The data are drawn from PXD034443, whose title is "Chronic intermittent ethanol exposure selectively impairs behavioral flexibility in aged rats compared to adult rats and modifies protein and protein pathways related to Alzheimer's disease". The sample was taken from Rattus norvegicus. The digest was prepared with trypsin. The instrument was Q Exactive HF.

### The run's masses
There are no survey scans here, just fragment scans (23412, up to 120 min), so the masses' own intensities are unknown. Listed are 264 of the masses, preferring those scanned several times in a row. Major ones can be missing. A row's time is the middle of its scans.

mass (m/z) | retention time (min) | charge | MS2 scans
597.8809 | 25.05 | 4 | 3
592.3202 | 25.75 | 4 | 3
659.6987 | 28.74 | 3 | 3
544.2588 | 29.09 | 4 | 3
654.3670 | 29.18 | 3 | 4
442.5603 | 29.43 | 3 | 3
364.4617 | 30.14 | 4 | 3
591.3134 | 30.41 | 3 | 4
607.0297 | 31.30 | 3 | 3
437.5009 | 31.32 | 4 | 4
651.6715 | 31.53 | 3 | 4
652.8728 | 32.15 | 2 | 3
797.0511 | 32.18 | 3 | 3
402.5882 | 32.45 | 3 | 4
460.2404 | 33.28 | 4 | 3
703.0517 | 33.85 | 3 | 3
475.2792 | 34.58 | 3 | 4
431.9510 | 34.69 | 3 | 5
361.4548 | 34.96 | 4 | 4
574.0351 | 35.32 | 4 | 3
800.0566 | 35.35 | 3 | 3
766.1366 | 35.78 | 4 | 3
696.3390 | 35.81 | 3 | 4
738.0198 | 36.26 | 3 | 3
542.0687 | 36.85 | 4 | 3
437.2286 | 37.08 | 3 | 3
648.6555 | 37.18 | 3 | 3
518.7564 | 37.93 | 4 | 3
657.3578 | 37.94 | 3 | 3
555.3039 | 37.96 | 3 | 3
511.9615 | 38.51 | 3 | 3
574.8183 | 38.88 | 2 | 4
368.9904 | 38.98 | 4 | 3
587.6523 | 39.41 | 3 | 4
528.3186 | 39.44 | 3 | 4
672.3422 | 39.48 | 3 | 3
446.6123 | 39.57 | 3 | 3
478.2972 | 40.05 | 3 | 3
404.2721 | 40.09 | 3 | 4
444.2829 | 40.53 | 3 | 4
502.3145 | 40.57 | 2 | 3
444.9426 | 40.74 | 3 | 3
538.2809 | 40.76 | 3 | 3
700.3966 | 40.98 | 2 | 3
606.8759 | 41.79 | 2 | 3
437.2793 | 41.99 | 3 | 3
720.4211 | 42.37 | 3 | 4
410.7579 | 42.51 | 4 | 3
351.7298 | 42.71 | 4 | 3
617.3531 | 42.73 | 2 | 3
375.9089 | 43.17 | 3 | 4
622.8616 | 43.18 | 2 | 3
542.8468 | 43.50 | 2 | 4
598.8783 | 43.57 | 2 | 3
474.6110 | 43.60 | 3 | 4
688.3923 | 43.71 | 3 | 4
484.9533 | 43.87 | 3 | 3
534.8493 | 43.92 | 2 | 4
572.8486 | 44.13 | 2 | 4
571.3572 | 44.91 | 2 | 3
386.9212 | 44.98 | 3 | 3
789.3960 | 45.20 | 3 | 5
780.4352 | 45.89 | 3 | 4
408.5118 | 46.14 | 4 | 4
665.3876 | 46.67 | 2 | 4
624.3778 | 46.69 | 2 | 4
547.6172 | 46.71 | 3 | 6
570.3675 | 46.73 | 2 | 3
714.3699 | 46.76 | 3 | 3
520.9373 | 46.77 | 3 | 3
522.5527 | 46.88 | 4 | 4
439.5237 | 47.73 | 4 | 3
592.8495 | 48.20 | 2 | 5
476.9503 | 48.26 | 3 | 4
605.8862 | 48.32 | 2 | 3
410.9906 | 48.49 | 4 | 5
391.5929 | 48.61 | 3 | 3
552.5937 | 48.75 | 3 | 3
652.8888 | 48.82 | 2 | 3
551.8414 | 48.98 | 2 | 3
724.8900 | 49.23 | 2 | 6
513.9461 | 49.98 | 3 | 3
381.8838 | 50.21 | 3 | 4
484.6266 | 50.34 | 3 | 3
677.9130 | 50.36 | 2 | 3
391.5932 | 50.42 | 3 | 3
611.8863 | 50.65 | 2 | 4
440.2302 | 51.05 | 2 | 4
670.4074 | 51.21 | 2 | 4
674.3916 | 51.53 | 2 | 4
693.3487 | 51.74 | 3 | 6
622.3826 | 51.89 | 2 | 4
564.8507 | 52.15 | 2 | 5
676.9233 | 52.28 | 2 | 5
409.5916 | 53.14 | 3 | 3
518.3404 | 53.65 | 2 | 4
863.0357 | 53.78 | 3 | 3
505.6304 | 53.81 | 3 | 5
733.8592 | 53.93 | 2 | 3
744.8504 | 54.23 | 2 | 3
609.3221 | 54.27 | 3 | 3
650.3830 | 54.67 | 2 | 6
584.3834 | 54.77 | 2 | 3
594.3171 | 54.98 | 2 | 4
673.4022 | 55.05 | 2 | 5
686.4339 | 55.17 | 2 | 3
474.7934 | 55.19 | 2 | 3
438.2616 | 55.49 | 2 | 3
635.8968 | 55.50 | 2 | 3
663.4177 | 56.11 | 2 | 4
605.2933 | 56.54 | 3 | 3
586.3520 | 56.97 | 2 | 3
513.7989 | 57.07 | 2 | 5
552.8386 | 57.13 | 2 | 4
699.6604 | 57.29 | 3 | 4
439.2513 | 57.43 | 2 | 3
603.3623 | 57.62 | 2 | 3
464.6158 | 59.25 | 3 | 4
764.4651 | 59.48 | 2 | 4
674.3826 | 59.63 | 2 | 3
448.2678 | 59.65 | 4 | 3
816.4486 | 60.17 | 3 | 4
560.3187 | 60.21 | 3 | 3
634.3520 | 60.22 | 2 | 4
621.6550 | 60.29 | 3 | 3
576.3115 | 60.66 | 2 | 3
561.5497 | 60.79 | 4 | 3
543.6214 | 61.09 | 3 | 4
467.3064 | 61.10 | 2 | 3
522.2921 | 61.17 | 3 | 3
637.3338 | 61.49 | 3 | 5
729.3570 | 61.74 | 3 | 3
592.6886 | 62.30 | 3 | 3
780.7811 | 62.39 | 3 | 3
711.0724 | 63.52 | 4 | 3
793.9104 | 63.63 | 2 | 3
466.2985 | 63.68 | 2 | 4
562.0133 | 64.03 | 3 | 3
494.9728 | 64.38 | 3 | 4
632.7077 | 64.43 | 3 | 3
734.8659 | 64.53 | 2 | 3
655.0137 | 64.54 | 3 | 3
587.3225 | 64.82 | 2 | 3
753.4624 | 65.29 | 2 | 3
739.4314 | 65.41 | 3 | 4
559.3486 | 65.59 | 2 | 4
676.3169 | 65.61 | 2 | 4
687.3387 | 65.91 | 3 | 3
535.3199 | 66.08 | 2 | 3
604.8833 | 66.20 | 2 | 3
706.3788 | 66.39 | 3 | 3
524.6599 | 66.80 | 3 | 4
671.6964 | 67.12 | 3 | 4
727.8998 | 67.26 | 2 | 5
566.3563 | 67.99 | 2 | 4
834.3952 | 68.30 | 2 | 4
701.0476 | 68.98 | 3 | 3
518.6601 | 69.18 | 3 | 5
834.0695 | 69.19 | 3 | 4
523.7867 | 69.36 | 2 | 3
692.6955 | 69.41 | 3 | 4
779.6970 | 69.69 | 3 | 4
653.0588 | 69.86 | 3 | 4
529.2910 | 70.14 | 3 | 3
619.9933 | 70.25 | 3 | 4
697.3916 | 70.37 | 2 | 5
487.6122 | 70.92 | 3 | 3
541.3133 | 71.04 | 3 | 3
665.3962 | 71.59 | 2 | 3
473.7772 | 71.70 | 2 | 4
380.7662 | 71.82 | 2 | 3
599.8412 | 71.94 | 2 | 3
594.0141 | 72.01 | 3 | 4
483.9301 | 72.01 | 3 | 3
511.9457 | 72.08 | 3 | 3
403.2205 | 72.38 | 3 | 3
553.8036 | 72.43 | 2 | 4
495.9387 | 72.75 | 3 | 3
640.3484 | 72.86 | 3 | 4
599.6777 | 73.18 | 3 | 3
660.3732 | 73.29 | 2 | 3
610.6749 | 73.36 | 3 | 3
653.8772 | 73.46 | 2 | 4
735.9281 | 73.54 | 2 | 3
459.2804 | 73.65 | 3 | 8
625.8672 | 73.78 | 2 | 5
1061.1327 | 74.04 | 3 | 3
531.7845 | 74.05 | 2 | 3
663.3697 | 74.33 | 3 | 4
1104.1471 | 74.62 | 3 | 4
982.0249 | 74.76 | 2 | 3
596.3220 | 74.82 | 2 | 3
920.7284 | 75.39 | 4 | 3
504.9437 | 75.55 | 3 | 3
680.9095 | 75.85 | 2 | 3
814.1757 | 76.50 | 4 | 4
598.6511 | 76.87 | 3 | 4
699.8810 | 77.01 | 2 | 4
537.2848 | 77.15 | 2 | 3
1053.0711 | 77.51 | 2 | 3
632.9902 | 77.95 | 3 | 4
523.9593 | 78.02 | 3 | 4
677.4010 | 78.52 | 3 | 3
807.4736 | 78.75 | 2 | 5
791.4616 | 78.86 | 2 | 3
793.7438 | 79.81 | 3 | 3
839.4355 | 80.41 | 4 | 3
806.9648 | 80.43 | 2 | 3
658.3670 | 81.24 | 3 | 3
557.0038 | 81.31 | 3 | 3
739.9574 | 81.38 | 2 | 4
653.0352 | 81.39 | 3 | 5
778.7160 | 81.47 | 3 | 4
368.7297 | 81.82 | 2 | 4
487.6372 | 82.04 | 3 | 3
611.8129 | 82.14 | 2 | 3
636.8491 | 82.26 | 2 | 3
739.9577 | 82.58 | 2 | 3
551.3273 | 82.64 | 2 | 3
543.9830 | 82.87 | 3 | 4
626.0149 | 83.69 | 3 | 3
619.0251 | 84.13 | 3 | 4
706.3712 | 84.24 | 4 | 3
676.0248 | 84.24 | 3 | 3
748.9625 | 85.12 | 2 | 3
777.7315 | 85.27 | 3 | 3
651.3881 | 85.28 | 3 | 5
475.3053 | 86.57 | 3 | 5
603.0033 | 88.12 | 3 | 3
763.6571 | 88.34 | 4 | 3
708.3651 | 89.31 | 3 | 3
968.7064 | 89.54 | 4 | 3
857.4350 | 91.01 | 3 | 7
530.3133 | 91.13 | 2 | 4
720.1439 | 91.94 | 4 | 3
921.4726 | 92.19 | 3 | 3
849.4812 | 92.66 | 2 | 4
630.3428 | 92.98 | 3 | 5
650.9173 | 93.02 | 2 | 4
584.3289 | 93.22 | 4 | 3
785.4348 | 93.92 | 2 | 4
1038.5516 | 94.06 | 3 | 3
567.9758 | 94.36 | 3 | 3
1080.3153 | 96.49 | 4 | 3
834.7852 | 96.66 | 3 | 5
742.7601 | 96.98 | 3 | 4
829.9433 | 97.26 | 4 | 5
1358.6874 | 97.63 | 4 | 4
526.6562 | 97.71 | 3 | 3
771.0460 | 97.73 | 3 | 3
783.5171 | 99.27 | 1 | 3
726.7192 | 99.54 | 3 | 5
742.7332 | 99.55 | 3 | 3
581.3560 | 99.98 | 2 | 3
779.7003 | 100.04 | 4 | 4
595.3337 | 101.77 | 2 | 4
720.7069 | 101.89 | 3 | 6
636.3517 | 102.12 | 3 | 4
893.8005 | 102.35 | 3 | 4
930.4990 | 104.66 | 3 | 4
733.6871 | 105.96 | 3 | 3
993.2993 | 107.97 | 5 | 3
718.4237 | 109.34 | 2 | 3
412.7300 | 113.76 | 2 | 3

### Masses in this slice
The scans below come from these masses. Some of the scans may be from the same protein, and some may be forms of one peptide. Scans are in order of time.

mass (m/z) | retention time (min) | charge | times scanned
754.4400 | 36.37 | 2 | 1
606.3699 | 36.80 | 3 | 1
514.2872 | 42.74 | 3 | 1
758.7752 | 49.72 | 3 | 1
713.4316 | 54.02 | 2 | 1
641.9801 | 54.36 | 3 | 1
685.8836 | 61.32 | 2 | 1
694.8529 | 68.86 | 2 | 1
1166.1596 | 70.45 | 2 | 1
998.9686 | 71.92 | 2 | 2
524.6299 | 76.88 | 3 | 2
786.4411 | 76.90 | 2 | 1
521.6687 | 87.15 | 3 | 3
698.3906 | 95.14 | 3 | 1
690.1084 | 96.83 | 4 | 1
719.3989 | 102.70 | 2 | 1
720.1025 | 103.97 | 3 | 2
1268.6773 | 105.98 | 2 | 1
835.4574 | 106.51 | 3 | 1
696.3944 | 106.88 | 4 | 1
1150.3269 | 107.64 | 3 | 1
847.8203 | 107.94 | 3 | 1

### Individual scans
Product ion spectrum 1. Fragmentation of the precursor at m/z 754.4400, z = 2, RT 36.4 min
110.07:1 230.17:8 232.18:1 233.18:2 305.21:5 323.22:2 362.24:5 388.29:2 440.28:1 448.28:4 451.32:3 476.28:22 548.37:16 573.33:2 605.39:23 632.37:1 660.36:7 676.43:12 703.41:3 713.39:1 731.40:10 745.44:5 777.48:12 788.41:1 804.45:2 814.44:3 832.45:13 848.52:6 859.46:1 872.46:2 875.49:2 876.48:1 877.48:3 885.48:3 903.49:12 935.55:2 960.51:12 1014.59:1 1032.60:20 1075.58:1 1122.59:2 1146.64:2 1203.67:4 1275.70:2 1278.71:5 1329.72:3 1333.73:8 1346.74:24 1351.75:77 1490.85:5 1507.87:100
Proposed peptide: [+304.2071]-GNPSATAGPK[+304.2071]
Probability: 99%
Close rivals: none found
Protein: Neuronal migration protein doublecortin (Dcx, Q9ESI7)
Ions assigned: 305.21 is intact tag; 362.24 is b1; 448.28 is a2; 451.32 is y1; 476.28 is b2; 548.37 is y2; 573.33 is b3; 605.39 is y3; 632.37 is a4; 660.36 is b4; 676.43 is y4; 703.41 is a5; 713.39 is b5-H2O; 731.40 is b5; 745.44 is prec-H2O²⁺; 777.48 is y5; 804.45 is a6; 814.44 is b6-H2O; 832.45 is b6; 848.52 is y6; 875.49 is a7; 885.48 is b7-H2O; 903.49 is b7; 935.55 is y7; 960.51 is b8; 1014.59 is y8-H2O; 1032.60 is y8; 1146.64 is y9; 1507.87 is prec

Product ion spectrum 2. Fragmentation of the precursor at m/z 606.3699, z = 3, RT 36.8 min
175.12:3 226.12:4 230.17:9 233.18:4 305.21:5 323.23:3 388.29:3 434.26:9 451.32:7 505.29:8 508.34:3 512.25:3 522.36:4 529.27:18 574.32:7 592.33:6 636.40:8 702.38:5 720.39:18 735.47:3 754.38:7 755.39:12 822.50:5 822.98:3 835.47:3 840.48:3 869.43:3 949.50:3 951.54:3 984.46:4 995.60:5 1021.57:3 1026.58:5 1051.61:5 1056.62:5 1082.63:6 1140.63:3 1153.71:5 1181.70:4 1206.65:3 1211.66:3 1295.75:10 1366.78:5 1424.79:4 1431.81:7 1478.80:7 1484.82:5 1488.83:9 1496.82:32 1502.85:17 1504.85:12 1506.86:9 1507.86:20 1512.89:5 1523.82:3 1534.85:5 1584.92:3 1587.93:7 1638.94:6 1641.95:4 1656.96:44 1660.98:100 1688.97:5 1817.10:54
Proposed peptide: [+304.2071]-EK[+304.2071]ESVNAK[+304.2071]
Probability: 90%
Close rivals: none found
Protein: Ubiquitin carboxyl-terminal hydrolase (Usp14, Q5U2N2)
Ions assigned: 305.21 is intact tag; 434.26 is b1; 451.32 is y1; 522.36 is y2; 636.40 is y3; 735.47 is y4; 822.50 is y5; 951.54 is y6; 995.60 is b3; 1082.63 is b4; 1153.71 is a5; 1181.70 is b5; 1295.75 is b6; 1366.78 is b7; 1817.10 is prec

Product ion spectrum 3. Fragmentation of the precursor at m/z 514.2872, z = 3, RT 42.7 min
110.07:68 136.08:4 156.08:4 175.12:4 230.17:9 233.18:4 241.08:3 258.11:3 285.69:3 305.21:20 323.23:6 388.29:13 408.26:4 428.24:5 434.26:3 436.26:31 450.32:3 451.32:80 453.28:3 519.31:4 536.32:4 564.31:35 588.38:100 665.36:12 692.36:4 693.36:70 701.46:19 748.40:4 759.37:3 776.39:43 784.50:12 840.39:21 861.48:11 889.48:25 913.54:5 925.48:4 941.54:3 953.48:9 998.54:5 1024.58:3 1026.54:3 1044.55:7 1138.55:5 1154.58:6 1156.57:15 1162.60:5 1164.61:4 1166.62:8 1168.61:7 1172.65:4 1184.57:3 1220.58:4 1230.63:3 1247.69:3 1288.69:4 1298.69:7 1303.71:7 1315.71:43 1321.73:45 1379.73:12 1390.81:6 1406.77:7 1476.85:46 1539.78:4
Proposed peptide: [+304.2071]-MQEM[+15.9949]LHK[+304.2071]
Probability: 99%
Close rivals: none found
Protein: Septin-4 (Septin4, A0A096MJN4)
Ions assigned: 110.07 is Imm-H; 258.11 is QE internal; 305.21 is intact tag; 408.26 is a1; 436.26 is b1; 451.32 is y1; 536.32 is a2; 564.31 is b2; 588.38 is y2; 665.36 is a3; 693.36 is b3; 701.46 is y3; 776.39 is b4-CH4SO; 784.50 is y4-CH4SO; 840.39 is b4; 889.48 is b5-CH4SO; 913.54 is y5-CH4SO; 925.48 is a5; 953.48 is b5; 1026.54 is b6-CH4SO

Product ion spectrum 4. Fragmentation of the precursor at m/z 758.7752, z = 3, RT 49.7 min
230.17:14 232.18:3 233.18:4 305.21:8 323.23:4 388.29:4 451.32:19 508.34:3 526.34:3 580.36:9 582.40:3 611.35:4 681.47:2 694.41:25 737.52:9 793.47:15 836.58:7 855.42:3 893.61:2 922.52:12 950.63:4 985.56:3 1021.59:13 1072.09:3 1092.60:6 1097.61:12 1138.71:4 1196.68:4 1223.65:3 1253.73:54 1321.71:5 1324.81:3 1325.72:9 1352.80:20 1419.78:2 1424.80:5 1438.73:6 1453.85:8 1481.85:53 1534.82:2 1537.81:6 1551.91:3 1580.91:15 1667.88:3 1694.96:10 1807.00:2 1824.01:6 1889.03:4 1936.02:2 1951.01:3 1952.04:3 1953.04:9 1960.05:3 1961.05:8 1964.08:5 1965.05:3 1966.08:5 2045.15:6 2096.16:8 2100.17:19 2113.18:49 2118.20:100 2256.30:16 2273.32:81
Proposed peptide: [+304.2071]-K[+304.2071]VGGTSDVEVNEK[+304.2071]
Probability: 99%
Close rivals: none found
Protein: 60 kDa heat shock protein, mitochondrial (Hspd1, P63039)
Ions assigned: 305.21 is intact tag; 451.32 is y1; 526.34 is b5²⁺; 580.36 is y2; 694.41 is y3; 737.52 is b1; 793.47 is y4; 836.58 is b2; 893.61 is b3; 922.52 is y5; 950.63 is b4; 1021.59 is y6; 1138.71 is b6; 1223.65 is y8; 1253.73 is b7; 1324.81 is a8; 1352.80 is b8; 1438.73 is y11; 1453.85 is a9; 1481.85 is b9; 1537.81 is y12; 1580.91 is b10; 1694.96 is b11; 1824.01 is b12

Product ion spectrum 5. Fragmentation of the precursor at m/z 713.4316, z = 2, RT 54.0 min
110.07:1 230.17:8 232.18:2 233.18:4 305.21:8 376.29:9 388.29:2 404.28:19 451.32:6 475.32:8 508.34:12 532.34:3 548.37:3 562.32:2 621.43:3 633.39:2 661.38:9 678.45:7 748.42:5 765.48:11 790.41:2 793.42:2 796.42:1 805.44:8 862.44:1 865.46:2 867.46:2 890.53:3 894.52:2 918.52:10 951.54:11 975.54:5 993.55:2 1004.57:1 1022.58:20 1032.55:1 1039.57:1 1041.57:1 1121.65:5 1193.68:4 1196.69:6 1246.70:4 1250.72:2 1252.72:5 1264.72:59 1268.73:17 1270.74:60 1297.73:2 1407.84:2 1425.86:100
Proposed peptide: [+304.2071]-VAGESGLGK[+304.2071]
Probability: 99%
Close rivals: none found
Protein: Septin-4 (Septin4, A0A096MJN4) (or a close relative)
Ions assigned: 305.21 is intact tag; 376.29 is a1; 404.28 is b1; 451.32 is y1; 475.32 is b2; 508.34 is y2; 532.34 is b3; 621.43 is y3; 633.39 is a4; 661.38 is b4; 678.45 is y4; 748.42 is b5; 765.48 is y5; 805.44 is b6; 890.53 is a7; 894.52 is y6; 918.52 is b7; 951.54 is y7; 975.54 is b8; 1004.57 is y8-H2O; 1022.58 is y8; 1425.86 is prec

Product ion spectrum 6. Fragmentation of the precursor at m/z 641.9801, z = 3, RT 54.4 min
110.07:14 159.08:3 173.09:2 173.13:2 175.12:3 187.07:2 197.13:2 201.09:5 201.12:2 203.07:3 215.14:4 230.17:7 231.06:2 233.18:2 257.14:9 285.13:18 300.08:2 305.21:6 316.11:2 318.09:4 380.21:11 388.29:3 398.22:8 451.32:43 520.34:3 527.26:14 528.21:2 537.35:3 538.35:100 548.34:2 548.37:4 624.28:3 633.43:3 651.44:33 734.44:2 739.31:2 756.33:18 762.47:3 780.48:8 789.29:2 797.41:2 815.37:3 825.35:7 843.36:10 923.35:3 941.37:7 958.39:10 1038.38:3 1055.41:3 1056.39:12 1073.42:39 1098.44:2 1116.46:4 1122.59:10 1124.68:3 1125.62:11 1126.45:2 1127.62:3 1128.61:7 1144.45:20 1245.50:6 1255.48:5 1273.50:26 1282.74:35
Proposed peptide: HFLEDNSDDAELSK[+304.2071]
Probability: 99%
Close rivals: none found
Protein: Septin-4 (Septin4, A0A096MJN4)
Ions assigned: 110.07 is Imm-H; 159.08 is DA-CO internal; 173.09 is AE-CO internal; 173.13 is LS-CO internal; 187.07 is DA internal; 201.09 is AE internal; 201.12 is LS internal; 203.07 is SD internal; 231.06 is DD internal; 257.14 is a2; 285.13 is b2; 300.08 is SDD-H2O internal; 305.21 is intact tag; 316.11 is DAE internal; 318.09 is SDD internal; 380.21 is b3-H2O; 398.22 is b3; 451.32 is y1; 520.34 is y2-H2O; 527.26 is b4; 528.21 is b9-H2O²⁺; 538.35 is y2; 624.28 is b5-H2O; 633.43 is y3-H2O; 651.44 is y3; 739.31 is b6-NH3; 756.33 is b6; 762.47 is y4-H2O; 780.48 is y4; 815.37 is a7; 825.35 is b7-H2O; 843.36 is b7; 941.37 is b8-NH3; 958.39 is b8; 1055.41 is b9-H2O; 1056.39 is b9-NH3; 1073.42 is b9; 1116.46 is a10; 1126.45 is b10-H2O; 1144.45 is b10; 1245.50 is a11; 1255.48 is b11-H2O; 1273.50 is b11

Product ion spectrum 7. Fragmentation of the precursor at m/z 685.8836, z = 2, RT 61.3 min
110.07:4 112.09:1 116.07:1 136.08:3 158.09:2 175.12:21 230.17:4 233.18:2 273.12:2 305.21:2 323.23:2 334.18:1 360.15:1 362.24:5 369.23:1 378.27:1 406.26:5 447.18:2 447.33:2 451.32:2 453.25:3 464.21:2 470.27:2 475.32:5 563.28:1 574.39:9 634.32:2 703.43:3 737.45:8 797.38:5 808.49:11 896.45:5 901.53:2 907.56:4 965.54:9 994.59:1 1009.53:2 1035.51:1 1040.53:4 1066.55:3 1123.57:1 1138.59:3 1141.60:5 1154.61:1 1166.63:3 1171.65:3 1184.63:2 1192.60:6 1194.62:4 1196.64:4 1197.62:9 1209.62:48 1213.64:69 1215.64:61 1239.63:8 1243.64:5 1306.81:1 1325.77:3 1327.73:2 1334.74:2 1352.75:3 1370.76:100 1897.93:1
Proposed peptide: [+304.2071]-GIVYAVSSDR
Probability: 99%
Close rivals: none found
Protein: Neuronal migration protein doublecortin (Dcx, Q9ESI7)
Ions assigned: 112.09 is Imm-R-NH3; 136.08 is Imm-Y; 158.09 is y1-NH3; 175.12 is y1; 273.12 is y2-NH3; 305.21 is intact tag; 360.15 is y3-NH3; 362.24 is b1; 447.18 is y4-NH3; 447.33 is a2; 464.21 is y4; 475.32 is b2; 563.28 is y5; 574.39 is b3; 634.32 is y6; 737.45 is b4; 797.38 is y7; 808.49 is b5; 896.45 is y8; 907.56 is b6; 994.59 is b7; 1009.53 is y9; 1196.64 is b9; 1370.76 is prec

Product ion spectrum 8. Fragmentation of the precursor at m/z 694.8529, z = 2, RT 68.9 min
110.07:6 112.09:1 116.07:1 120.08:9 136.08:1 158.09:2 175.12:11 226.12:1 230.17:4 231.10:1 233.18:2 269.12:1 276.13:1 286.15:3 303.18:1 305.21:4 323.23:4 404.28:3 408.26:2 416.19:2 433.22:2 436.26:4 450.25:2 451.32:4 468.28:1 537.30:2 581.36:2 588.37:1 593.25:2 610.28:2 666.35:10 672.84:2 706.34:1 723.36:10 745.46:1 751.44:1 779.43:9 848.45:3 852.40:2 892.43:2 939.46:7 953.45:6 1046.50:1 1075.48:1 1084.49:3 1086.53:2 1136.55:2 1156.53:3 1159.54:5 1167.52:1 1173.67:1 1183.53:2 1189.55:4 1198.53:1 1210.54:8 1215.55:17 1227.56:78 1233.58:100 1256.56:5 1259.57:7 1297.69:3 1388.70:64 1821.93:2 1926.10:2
Proposed peptide: [+304.2071]-MTELC[+57.0215]FQR
Probability: 99%
Close rivals: none found
Protein: Mitochondrial import inner membrane translocase subunit Tim10 B (Timm10b, Q9R1B1)
Ions assigned: 112.09 is Imm-R-NH3; 120.08 is Imm-F; 158.09 is y1-NH3; 175.12 is y1; 286.15 is y2-NH3; 303.18 is y2; 305.21 is intact tag; 408.26 is a1; 433.22 is y3-NH3; 436.26 is b1; 450.25 is y3; 537.30 is b2; 593.25 is y4-NH3; 610.28 is y4; 666.35 is b3; 706.34 is y5-NH3; 723.36 is y5; 751.44 is a4; 779.43 is b4; 852.40 is y6; 939.46 is b5; 953.45 is y7; 1086.53 is b6; 1388.70 is prec

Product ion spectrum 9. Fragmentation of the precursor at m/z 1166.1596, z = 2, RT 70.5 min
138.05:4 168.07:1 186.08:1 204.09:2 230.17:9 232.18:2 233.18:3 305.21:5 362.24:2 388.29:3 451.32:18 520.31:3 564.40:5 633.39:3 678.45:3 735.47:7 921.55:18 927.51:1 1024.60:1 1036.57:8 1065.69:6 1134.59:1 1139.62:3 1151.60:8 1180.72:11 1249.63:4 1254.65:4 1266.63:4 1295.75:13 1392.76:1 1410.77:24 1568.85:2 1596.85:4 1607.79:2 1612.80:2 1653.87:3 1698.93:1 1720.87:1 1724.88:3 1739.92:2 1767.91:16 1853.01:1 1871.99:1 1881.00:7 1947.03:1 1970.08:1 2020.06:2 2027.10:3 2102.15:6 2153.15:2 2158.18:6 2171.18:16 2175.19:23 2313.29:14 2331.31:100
Proposed peptide: [+304.2071]-GGTLK[+304.2071]DDDWGNIK[+304.2071]
Probability: 99%
Close rivals: none found
Protein: Ubiquitin carboxyl-terminal hydrolase (Usp14, Q5U2N2)
Ions assigned: 305.21 is intact tag; 362.24 is b1; 451.32 is y1; 520.31 is b3; 564.40 is y2; 633.39 is b4; 678.45 is y3; 735.47 is y4; 921.55 is y5; 1036.57 is y6; 1065.69 is b5; 1151.60 is y7; 1180.72 is b6; 1266.63 is y8; 1295.75 is b7; 1392.76 is b8-H2O; 1410.77 is b8; 1568.85 is a9; 1596.85 is b9; 1653.87 is b10; 1698.93 is y9; 1739.92 is a11; 1767.91 is b11; 1853.01 is a12; 1881.00 is b12; 1970.08 is y12; 2331.31 is prec

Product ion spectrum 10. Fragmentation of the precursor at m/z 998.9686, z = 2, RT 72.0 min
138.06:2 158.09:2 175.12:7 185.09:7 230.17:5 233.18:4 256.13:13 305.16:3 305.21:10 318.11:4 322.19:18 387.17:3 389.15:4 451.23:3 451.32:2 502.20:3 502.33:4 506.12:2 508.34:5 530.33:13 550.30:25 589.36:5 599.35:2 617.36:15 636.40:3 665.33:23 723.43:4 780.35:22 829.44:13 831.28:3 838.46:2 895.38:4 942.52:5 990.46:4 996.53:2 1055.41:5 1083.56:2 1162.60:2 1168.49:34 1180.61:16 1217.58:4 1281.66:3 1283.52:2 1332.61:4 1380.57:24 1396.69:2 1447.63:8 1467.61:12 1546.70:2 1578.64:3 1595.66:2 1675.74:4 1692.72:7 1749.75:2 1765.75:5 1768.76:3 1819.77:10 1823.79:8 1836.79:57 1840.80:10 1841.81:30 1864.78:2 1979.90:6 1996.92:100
Proposed peptide: [+304.2071]-PQSPDLC[+57.0215]DDDVEFR
Probability: 99%
Close rivals: none found
Protein: Septin-4 (Septin4, A0A096MJN4)
Ions assigned: 158.09 is y1-NH3; 175.12 is y1; 185.09 is SP internal; 305.16 is y2-NH3; 305.21 is intact tag; 322.19 is y2; 389.15 is DLC[+57.0215] internal; 451.23 is y3; 502.33 is a2; 506.12 is C[+57.0215]DDD internal; 530.33 is b2; 550.30 is y4; 589.36 is a3; 599.35 is b3-H2O; 617.36 is b3; 665.33 is y5; 780.35 is y6; 829.44 is b5; 895.38 is y7; 942.52 is b6; 990.46 is prec-NH3²⁺; 1055.41 is y8; 1168.49 is y9; 1217.58 is b8; 1283.52 is y10; 1332.61 is b9; 1380.57 is y11; 1447.63 is b10; 1467.61 is y12; 1546.70 is b11; 1578.64 is y13-NH3; 1595.66 is y13; 1675.74 is b12; 1996.92 is prec

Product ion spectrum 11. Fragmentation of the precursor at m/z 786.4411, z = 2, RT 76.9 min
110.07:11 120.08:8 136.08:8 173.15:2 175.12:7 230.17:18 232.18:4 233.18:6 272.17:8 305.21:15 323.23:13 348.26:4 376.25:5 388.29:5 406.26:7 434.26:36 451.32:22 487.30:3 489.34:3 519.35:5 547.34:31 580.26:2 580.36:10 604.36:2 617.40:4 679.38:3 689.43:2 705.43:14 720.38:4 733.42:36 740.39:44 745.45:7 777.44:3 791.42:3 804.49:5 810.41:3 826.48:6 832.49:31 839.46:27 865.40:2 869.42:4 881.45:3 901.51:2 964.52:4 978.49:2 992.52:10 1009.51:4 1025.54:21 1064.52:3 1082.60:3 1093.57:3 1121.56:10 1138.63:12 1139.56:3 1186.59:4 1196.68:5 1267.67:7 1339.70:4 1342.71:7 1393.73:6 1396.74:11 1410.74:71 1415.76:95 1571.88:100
Proposed peptide: [+304.2071]-ELWVC[+57.0215]EK[+304.2071]
Probability: 70%
Close rivals: [+304.2071]-EIWVC[+57.0215]EK[+304.2071] 25%
Protein: ATP-binding cassette sub-family F member 3 (Abcf3, Q66H39)
Ions assigned under the best match: 305.21 is intact tag; 406.26 is a1; 434.26 is b1; 451.32 is y1; 519.35 is a2; 547.34 is b2; 580.36 is y2; 705.43 is a3; 733.42 is b3; 740.39 is y3; 777.44 is prec-H2O²⁺; 804.49 is a4; 832.49 is b4; 839.46 is y4; 964.52 is a5; 992.52 is b5; 1025.54 is y5; 1093.57 is a6; 1121.56 is b6; 1138.63 is y6; 1571.88 is prec

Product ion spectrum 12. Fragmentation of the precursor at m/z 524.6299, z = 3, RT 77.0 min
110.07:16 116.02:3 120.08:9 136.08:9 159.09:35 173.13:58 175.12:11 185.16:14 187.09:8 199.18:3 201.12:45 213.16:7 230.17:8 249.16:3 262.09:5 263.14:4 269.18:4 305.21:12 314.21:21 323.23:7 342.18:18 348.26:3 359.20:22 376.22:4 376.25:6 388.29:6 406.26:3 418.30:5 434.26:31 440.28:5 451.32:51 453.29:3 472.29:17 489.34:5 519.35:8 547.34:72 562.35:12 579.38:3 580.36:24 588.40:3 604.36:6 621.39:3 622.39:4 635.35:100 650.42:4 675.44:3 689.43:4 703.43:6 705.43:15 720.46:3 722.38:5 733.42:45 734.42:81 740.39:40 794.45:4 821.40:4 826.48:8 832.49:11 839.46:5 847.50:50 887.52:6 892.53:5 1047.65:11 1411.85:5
Proposed peptide: [+304.2071]-ELWVC[+57.0215]EK[+304.2071]
Probability: 70%
Close rivals: [+304.2071]-EIWVC[+57.0215]EK[+304.2071] 25%
Protein: ATP-binding cassette sub-family F member 3 (Abcf3, Q66H39)
Ions assigned under the best match: 159.09 is Imm-W; 305.21 is intact tag; 406.26 is a1; 434.26 is b1; 451.32 is y1; 519.35 is a2; 547.34 is b2; 562.35 is y2-H2O; 580.36 is y2; 705.43 is a3; 722.38 is y3-H2O; 733.42 is b3; 740.39 is y3; 832.49 is b4; 839.46 is y4

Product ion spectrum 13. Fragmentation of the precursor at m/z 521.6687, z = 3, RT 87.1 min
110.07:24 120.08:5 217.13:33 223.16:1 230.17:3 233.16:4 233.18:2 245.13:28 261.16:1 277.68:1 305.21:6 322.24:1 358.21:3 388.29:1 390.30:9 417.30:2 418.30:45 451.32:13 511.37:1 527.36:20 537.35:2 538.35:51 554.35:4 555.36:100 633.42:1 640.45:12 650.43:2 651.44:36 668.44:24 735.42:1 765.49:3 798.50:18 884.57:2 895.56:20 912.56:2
Proposed peptide: [+304.2071]-IHIPFISK[+304.2071]
Probability: 99%
Close rivals: none found
Protein: COP9 signalosome complex subunit 2 (Cops2, P61203)
Ions assigned: 110.07 is Imm-H; 120.08 is Imm-F; 217.13 is PF-CO internal; 233.16 is FI-CO internal; 245.13 is PF internal; 261.16 is FI internal; 305.21 is intact tag; 358.21 is IPF internal; 390.30 is a1; 418.30 is b1; 451.32 is y1; 527.36 is a2; 537.35 is b2-H2O; 538.35 is y2; 555.36 is b2; 633.42 is y3-H2O; 640.45 is a3; 650.43 is b3-H2O; 651.44 is y3; 668.44 is b3; 765.49 is b4; 798.50 is y4; 884.57 is a5; 895.56 is y5; 912.56 is b5

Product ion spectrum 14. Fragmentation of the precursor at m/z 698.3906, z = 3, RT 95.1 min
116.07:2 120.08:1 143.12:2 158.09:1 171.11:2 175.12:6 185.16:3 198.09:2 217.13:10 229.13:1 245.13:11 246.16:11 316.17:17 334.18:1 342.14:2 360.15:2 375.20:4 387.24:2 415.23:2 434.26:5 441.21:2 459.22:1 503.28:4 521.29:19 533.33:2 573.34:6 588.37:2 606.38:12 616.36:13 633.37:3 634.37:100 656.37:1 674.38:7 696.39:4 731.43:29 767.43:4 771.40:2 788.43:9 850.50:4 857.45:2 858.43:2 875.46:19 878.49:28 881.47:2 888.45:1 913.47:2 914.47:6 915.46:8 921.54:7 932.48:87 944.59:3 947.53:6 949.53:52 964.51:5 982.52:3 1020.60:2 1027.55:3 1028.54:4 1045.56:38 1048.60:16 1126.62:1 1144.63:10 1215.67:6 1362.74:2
Proposed peptide: [+304.2071]-ESIPFAVIGSNTVVEAR
Probability: 99%
Close rivals: none found
Protein: Septin-4 (Septin4, A0A096MJN4)
Ions assigned: 120.08 is Imm-F; 143.12 is AV-CO internal; 158.09 is y1-NH3; 171.11 is AV internal; 175.12 is y1; 217.13 is PF-CO internal; 229.13 is y2-NH3; 245.13 is PF internal; 246.16 is y2; 316.17 is PFA internal; 360.15 is GSNT internal; 375.20 is y3; 415.23 is PFAV internal; 434.26 is b1; 503.28 is b2-H2O; 521.29 is b2; 573.34 is y5; 606.38 is a3; 616.36 is b3-H2O; 634.37 is b3; 656.37 is y6-H2O; 674.38 is y6; 731.43 is b4; 771.40 is y7-NH3; 788.43 is y7; 850.50 is a5; 857.45 is y8-H2O; 858.43 is y8-NH3; 875.46 is y8; 878.49 is b5; 914.47 is y9-H2O; 915.46 is y9-NH3; 921.54 is a6; 932.48 is y9; 949.53 is b6; 1020.60 is a7; 1027.55 is y10-H2O; 1028.54 is y10-NH3; 1045.56 is y10; 1048.60 is b7; 1126.62 is y11-H2O; 1144.63 is y11; 1215.67 is y12; 1362.74 is y13

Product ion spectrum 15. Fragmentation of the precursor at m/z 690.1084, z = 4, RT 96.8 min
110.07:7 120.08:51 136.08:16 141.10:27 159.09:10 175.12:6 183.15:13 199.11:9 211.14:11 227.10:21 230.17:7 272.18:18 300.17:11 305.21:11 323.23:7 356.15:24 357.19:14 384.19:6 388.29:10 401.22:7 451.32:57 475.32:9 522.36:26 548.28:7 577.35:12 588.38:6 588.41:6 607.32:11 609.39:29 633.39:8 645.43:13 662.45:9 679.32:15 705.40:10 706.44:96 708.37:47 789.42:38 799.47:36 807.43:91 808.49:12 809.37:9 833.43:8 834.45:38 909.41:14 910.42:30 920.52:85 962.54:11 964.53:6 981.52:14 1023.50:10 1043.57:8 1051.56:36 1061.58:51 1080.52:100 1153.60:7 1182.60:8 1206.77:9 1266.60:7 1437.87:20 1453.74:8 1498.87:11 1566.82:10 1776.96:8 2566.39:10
Proposed peptide: [+304.2071]-NGMTVLMMGSADALPEEPSAK[+304.2071]
Probability: 99%
Close rivals: none found
Protein: Ubiquitin carboxyl-terminal hydrolase (Usp14, Q5U2N2)
Ions assigned: 183.15 is LP-CO internal; 199.11 is PE-CO internal; 211.14 is LP internal; 227.10 is PE internal; 305.21 is intact tag; 356.15 is PEE internal; 451.32 is y1; 522.36 is y2; 607.32 is b3; 609.39 is y3; 706.44 is y4; 708.37 is b4; 789.42 is b5-H2O; 807.43 is b5; 920.52 is b6; 964.53 is y6; 1043.57 is y7-H2O; 1051.56 is b7; 1061.58 is y7; 1182.60 is b8

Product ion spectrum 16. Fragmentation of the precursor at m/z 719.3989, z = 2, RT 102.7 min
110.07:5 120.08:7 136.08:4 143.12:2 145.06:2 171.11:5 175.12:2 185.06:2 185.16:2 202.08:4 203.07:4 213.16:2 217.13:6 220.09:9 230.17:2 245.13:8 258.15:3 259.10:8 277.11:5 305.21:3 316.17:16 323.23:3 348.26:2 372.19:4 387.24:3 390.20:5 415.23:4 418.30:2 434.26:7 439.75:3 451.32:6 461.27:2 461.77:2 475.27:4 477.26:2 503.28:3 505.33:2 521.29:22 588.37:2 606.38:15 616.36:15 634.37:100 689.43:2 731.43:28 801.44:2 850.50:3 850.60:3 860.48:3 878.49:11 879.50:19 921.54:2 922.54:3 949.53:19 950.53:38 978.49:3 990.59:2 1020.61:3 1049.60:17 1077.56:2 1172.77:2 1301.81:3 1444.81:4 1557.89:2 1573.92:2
Relative to scan 14, the neutral mass is about 655.37 Da lighter. Shared peaks include that scan's b1, b2, b3, b4, b5 and b6. Shifted by that mass: scan 14's y8 to 220.09 (y2 here), y9 to 277.11 (y3 here), y10 to 390.20 (y4 here).
Proposed peptide: [+304.2071]-ESIPFAVIGSN
Probability: 99%
Close rivals: none found
Protein: Septin-4 (Septin4, A0A096MJN4)
Ions assigned: 120.08 is Imm-F; 143.12 is AV-CO internal; 145.06 is GS internal; 171.11 is AV internal; 185.16 is VI-CO internal; 202.08 is y2-H2O; 203.07 is y2-NH3; 213.16 is VI internal; 217.13 is PF-CO internal; 220.09 is y2; 245.13 is PF internal; 258.15 is IGS internal; 259.10 is y3-H2O; 277.11 is y3; 305.21 is intact tag; 316.17 is PFA internal; 372.19 is y4-H2O; 390.20 is y4; 415.23 is PFAV internal; 434.26 is b1; 503.28 is b2-H2O; 521.29 is b2; 606.38 is a3; 616.36 is b3-H2O; 634.37 is b3; 731.43 is b4; 850.50 is a5; 878.49 is b5; 921.54 is a6; 949.53 is b6

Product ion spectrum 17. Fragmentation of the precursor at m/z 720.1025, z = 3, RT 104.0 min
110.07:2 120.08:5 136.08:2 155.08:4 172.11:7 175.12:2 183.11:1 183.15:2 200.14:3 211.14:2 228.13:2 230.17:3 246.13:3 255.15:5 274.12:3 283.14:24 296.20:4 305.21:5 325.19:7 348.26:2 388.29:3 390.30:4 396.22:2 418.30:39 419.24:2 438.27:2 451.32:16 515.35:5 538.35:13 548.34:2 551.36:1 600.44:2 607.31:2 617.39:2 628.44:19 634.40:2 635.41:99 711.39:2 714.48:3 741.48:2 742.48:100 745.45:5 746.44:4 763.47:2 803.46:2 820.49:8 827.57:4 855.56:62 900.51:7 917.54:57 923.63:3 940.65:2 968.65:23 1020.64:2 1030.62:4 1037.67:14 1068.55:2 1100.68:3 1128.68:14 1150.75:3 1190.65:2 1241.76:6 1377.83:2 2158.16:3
Proposed peptide: [+304.2071]-LPLNLIC[+57.0215]LPGQPSK[+304.2071]
Probability: 99%
Close rivals: none found
Protein: Bardet-Biedl syndrome 9 (Bbs9, A0A1B0GWY0)
Ions assigned: 155.08 is PG internal; 183.15 is PL-CO internal; 200.14 is LN-CO internal; 211.14 is PL internal; 228.13 is LN internal; 246.13 is IC[+57.0215]-CO internal; 274.12 is IC[+57.0215] internal; 283.14 is PGQ internal; 305.21 is intact tag; 325.19 is PLN internal; 390.30 is a1; 396.22 is LPGQ internal; 418.30 is b1; 438.27 is PLNL internal; 451.32 is y1; 515.35 is b2; 538.35 is y2; 551.36 is PLNLI internal; 600.44 is a3; 617.39 is y3-H2O; 628.44 is b3; 635.41 is y3; 711.39 is PLNLIC[+57.0215] internal; 714.48 is a4; 742.48 is b4; 745.45 is y4-H2O; 746.44 is y4-NH3; 763.47 is y4; 803.46 is y5-NH3; 820.49 is y5; 827.57 is a5; 855.56 is b5; 900.51 is y6-NH3; 917.54 is y6; 940.65 is a6; 968.65 is b6; 1030.62 is y7; 1100.68 is a7; 1128.68 is b7; 1190.65 is y8; 1241.76 is b8; 1377.83 is b10-H2O

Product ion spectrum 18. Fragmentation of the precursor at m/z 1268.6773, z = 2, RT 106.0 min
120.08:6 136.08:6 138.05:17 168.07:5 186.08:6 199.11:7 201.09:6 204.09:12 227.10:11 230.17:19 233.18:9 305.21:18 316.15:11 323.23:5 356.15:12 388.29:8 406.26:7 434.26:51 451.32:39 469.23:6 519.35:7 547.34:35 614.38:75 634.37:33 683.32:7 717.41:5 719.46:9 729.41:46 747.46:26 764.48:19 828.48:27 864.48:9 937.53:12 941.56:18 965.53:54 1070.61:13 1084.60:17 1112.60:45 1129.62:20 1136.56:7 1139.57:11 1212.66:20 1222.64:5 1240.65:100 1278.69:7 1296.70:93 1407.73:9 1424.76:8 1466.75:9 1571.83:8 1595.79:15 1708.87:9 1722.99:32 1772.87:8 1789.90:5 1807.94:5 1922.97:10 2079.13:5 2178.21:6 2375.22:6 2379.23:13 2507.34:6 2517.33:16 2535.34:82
Proposed peptide: [+304.2071]-EISLW[+31.9898]FQPEELVDYK[+304.2071]
Probability: 90%
Close rivals: none found
Protein: Nucleoside diphosphate kinase A (Nme1, Q05982)
Ions assigned: 120.08 is Imm-F; 136.08 is Imm-Y; 199.11 is PE-CO internal; 227.10 is PE internal; 305.21 is intact tag; 356.15 is PEE internal; 406.26 is a1; 434.26 is b1; 451.32 is y1; 469.23 is PEEL internal; 519.35 is a2; 547.34 is b2; 614.38 is y2; 634.37 is b3; 683.32 is PEELVD internal; 719.46 is a4; 729.41 is y3; 747.46 is b4; 828.48 is y4; 937.53 is a5; 941.56 is y5; 965.53 is b5; 1070.61 is y6; 1084.60 is a6; 1112.60 is b6; 1212.66 is a7; 1222.64 is b7-H2O; 1240.65 is b7; 1278.69 is y8-H2O; 1296.70 is y8; 1407.73 is y9-NH3; 1424.76 is y9; 1466.75 is b9; 1571.83 is y10; 1595.79 is b10; 1708.87 is b11; 1772.87 is y11-NH3; 1789.90 is y11; 1807.94 is b12; 1922.97 is b13

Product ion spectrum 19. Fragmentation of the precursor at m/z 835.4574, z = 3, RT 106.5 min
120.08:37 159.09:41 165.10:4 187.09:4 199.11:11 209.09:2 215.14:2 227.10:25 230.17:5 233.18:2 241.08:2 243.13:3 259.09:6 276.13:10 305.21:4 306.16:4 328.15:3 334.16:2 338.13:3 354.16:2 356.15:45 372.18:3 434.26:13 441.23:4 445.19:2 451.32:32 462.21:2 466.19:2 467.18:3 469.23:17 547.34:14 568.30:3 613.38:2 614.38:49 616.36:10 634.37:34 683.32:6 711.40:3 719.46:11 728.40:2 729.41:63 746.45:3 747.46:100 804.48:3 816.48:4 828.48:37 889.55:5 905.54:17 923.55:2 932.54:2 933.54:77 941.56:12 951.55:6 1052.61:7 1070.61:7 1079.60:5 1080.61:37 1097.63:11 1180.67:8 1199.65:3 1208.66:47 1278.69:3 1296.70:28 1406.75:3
Compared with scan 18, the neutral mass is about 31.99 Da lighter. Recurring here: scan 18's b4, y1, y2, y3, y4, y5, y6 and y8. Shifted by that mass: that scan's b5 to 933.54, b6 to 1080.61, b7 to 1208.66.
Proposed peptide: [+304.2071]-EISLWFQPEELVDYK[+304.2071]
Probability: 99%
Close rivals: none found
Protein: Nucleoside diphosphate kinase A (Nme1, Q05982)
Ions assigned: 120.08 is Imm-F; 159.09 is Imm-W; 199.11 is PE-CO internal; 209.09 is PE-H2O internal; 215.14 is EL-CO internal; 227.10 is PE internal; 241.08 is EE-H2O internal; 243.13 is EL internal; 259.09 is EE internal; 276.13 is FQ internal; 305.21 is intact tag; 306.16 is WF-CO internal; 334.16 is WF internal; 338.13 is PEE-H2O internal; 356.15 is PEE internal; 372.18 is EEL internal; 434.26 is b1; 451.32 is y1; 462.21 is WFQ internal; 469.23 is PEEL internal; 547.34 is b2; 568.30 is PEELV internal; 614.38 is y2; 616.36 is b3-H2O; 634.37 is b3; 683.32 is PEELVD internal; 711.40 is y3-H2O; 719.46 is a4; 729.41 is y3; 747.46 is b4; 828.48 is y4; 905.54 is a5; 923.55 is y5-H2O; 933.54 is b5; 941.56 is y5; 1052.61 is a6; 1070.61 is y6; 1080.61 is b6; 1180.67 is a7; 1199.65 is y7; 1208.66 is b7; 1278.69 is y8-H2O; 1296.70 is y8; 1406.75 is y9-H2O

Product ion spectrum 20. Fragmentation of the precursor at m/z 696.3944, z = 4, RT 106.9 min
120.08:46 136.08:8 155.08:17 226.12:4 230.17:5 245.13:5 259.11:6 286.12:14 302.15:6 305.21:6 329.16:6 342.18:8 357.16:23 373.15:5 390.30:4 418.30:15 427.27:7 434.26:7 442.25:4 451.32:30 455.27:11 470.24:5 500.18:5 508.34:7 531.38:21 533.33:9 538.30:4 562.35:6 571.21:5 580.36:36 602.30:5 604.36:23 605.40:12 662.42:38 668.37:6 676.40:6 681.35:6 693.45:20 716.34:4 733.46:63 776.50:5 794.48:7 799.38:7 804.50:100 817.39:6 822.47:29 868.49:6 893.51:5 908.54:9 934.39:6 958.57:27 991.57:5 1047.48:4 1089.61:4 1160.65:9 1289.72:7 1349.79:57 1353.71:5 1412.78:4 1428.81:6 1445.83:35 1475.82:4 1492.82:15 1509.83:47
Proposed peptide: [+304.2071]-ILMAAPGMAIPPFIM[+15.9949]NTLEK[+304.2071]
Probability: 99%
Close rivals: none found
Protein: Sideroflexin-1 (Sfxn1, Q63965)
Ions assigned: 120.08 is Imm-F; 155.08 is PG internal; 226.12 is APG internal; 245.13 is PF internal; 286.12 is PGM internal; 305.21 is intact tag; 342.18 is PPF internal; 357.16 is APGM internal; 390.30 is a1; 418.30 is b1; 451.32 is y1; 455.27 is IPPF internal; 470.24 is PGMAI internal; 531.38 is b2; 562.35 is y2-H2O; 580.36 is y2; 602.30 is PPFIM[+15.9949] internal; 662.42 is b3; 693.45 is y3; 716.34 is PPFIM[+15.9949]N internal; 733.46 is b4; 776.50 is a5; 804.50 is b5; 908.54 is y5; 958.57 is b7; 991.57 is y6-CH4SO; 1089.61 is b8; 1160.65 is b9; 1412.78 is y9; 1445.83 is y10-CH4SO; 1509.83 is y10

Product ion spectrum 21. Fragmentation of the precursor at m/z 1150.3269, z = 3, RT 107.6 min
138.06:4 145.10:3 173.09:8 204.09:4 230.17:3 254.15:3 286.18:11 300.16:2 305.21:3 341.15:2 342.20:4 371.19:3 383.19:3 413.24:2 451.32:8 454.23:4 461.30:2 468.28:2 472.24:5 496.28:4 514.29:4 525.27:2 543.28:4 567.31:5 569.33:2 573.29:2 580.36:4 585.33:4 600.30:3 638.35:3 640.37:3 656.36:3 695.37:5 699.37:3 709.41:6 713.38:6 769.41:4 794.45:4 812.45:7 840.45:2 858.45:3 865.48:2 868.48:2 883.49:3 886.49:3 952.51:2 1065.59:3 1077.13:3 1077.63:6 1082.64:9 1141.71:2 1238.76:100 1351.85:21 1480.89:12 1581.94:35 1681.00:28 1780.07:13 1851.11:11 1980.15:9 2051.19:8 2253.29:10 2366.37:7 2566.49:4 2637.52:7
Proposed peptide: TALLDAAGVASLLTTAEAVVTEIPK[+304.2071]EEK[+304.2071]
Probability: 99%
Close rivals: none found
Protein: 60 kDa heat shock protein, mitochondrial (Hspd1, P63039)
Ions assigned: 145.10 is a2; 173.09 is b2; 286.18 is b3; 300.16 is LDA internal; 305.21 is intact tag; 342.20 is LLD internal; 371.19 is LDAA internal; 413.24 is ALLD internal; 451.32 is y1; 496.28 is b5-H2O; 514.29 is b5; 567.31 is b6-H2O; 580.36 is y2; 585.33 is b6; 638.35 is b7-H2O; 656.36 is b7; 695.37 is b8-H2O; 709.41 is y3; 713.38 is b8; 794.45 is b9-H2O; 812.45 is b9; 865.48 is b10-H2O; 883.49 is b10; 952.51 is b11-H2O; 1065.59 is b12-H2O; 1141.71 is y4; 1238.76 is y5; 1351.85 is y6; 1480.89 is y7; 1581.94 is y8; 1681.00 is y9; 1780.07 is y10; 1851.11 is y11; 1980.15 is y12; 2051.19 is y13; 2253.29 is y15; 2366.37 is y16; 2566.49 is y18; 2637.52 is y19

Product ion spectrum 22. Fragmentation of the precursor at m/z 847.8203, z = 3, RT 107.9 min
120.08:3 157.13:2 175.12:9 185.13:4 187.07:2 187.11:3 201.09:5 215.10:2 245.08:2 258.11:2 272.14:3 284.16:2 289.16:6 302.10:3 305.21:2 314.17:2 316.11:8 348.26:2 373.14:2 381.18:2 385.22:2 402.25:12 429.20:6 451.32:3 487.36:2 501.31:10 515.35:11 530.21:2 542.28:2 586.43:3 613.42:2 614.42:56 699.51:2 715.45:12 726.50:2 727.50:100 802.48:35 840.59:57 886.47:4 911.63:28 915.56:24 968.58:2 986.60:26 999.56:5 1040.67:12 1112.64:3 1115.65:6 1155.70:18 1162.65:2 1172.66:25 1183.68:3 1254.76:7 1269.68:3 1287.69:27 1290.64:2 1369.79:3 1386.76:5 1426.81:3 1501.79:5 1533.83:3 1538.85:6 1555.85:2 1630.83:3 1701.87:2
Proposed peptide: [+304.2071]-PLVIIAEDVDGEALSTLVLNR
Probability: 99%
Close rivals: none found
Protein: 60 kDa heat shock protein, mitochondrial (Hspd1, P63039)
Ions assigned: 157.13 is IA-CO internal; 175.12 is y1; 185.13 is IA internal; 187.07 is GE internal; 187.11 is DV-CO internal; 201.09 is AE internal; 215.10 is DV internal; 245.08 is ED internal; 258.11 is GEA internal; 272.14 is y2-NH3; 289.16 is y2; 302.10 is DGE internal; 305.21 is intact tag; 314.17 is IAE internal; 316.11 is AED internal; 373.14 is DGEA internal; 385.22 is y3-NH3; 402.25 is y3; 429.20 is IAED internal; 487.36 is a2; 501.31 is y4; 515.35 is b2; 586.43 is a3; 614.42 is b3; 699.51 is a4; 715.45 is y6; 727.50 is b4; 802.48 is y7; 840.59 is b5; 911.63 is b6; 915.56 is y8; 968.58 is y9-H2O; 986.60 is y9; 1040.67 is b7; 1115.65 is y10; 1155.70 is b8; 1172.66 is y11; 1254.76 is b9; 1269.68 is y12-H2O; 1287.69 is y12; 1369.79 is b10; 1386.76 is y13; 1426.81 is b11; 1501.79 is y14; 1555.85 is b12; 1630.83 is y15; 1701.87 is y16

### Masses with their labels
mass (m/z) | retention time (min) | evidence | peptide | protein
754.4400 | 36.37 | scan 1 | [+304.2071]-GNPSATAGPK[+304.2071] | Dcx
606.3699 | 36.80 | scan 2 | [+304.2071]-EK[+304.2071]ESVNAK[+304.2071] | Usp14
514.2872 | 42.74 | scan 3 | [+304.2071]-MQEM[+15.9949]LHK[+304.2071] | Septin4
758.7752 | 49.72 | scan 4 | [+304.2071]-K[+304.2071]VGGTSDVEVNEK[+304.2071] | Hspd1
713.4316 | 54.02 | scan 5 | [+304.2071]-VAGESGLGK[+304.2071] | Septin4 (or a close relative)
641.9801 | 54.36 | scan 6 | HFLEDNSDDAELSK[+304.2071] | Septin4
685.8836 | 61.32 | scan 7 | [+304.2071]-GIVYAVSSDR | Dcx
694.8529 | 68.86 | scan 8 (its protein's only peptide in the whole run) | [+304.2071]-MTELC[+57.0215]FQR | Timm10b (rests on one peptide)
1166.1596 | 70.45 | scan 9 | [+304.2071]-GGTLK[+304.2071]DDDWGNIK[+304.2071] | Usp14
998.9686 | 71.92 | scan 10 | [+304.2071]-PQSPDLC[+57.0215]DDDVEFR | Septin4
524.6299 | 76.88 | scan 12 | [+304.2071]-ELWVC[+57.0215]EK[+304.2071] (I or L uncertain) | Abcf3
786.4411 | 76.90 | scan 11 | [+304.2071]-ELWVC[+57.0215]EK[+304.2071] (I or L uncertain) | Abcf3
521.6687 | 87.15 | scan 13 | [+304.2071]-IHIPFISK[+304.2071] | Cops2
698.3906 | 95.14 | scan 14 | [+304.2071]-ESIPFAVIGSNTVVEAR | Septin4
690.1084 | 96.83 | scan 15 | [+304.2071]-NGMTVLMMGSADALPEEPSAK[+304.2071] | Usp14
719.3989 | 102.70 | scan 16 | [+304.2071]-ESIPFAVIGSN | Septin4
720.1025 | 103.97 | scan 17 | [+304.2071]-LPLNLIC[+57.0215]LPGQPSK[+304.2071] | Bbs9
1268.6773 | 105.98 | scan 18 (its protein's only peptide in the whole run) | [+304.2071]-EISLW[+31.9898]FQPEELVDYK[+304.2071] | Nme1 (rests on one peptide)
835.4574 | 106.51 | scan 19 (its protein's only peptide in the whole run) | [+304.2071]-EISLWFQPEELVDYK[+304.2071] | Nme1 (rests on one peptide)
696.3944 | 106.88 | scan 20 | [+304.2071]-ILMAAPGMAIPPFIM[+15.9949]NTLEK[+304.2071] | Sfxn1
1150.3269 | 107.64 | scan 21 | TALLDAAGVASLLTTAEAVVTEIPK[+304.2071]EEK[+304.2071] | Hspd1
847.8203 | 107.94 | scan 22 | [+304.2071]-PLVIIAEDVDGEALSTLVLNR | Hspd1

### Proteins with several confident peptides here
- Scans 1 and 7: 2 peptides of Neuronal migration protein doublecortin (Dcx, Q9ESI7). These scans cover residues 67-76 and 276-285 of its 365 residues.
- Scans 2, 9 and 15: 3 peptides of Ubiquitin carboxyl-terminal hydrolase (Usp14, Q5U2N2). These scans cover residues 50-62, 65-85 and 335-342 of its 493 residues.
- Scans 3, 5, 6, 10, 14 and 16: 6 peptides of Septin-4 (Septin4, A0A096MJN4). These scans cover residues 4-17, 47-60, 130-138, 321-337 and 444-450 of its 459 residues. 1 of the peptides could also come from a close relative.
- Scans 4, 21 and 22: 3 peptides of 60 kDa heat shock protein, mitochondrial (Hspd1, P63039). These scans cover residues 270-290, 405-417 and 527-554 of its 573 residues.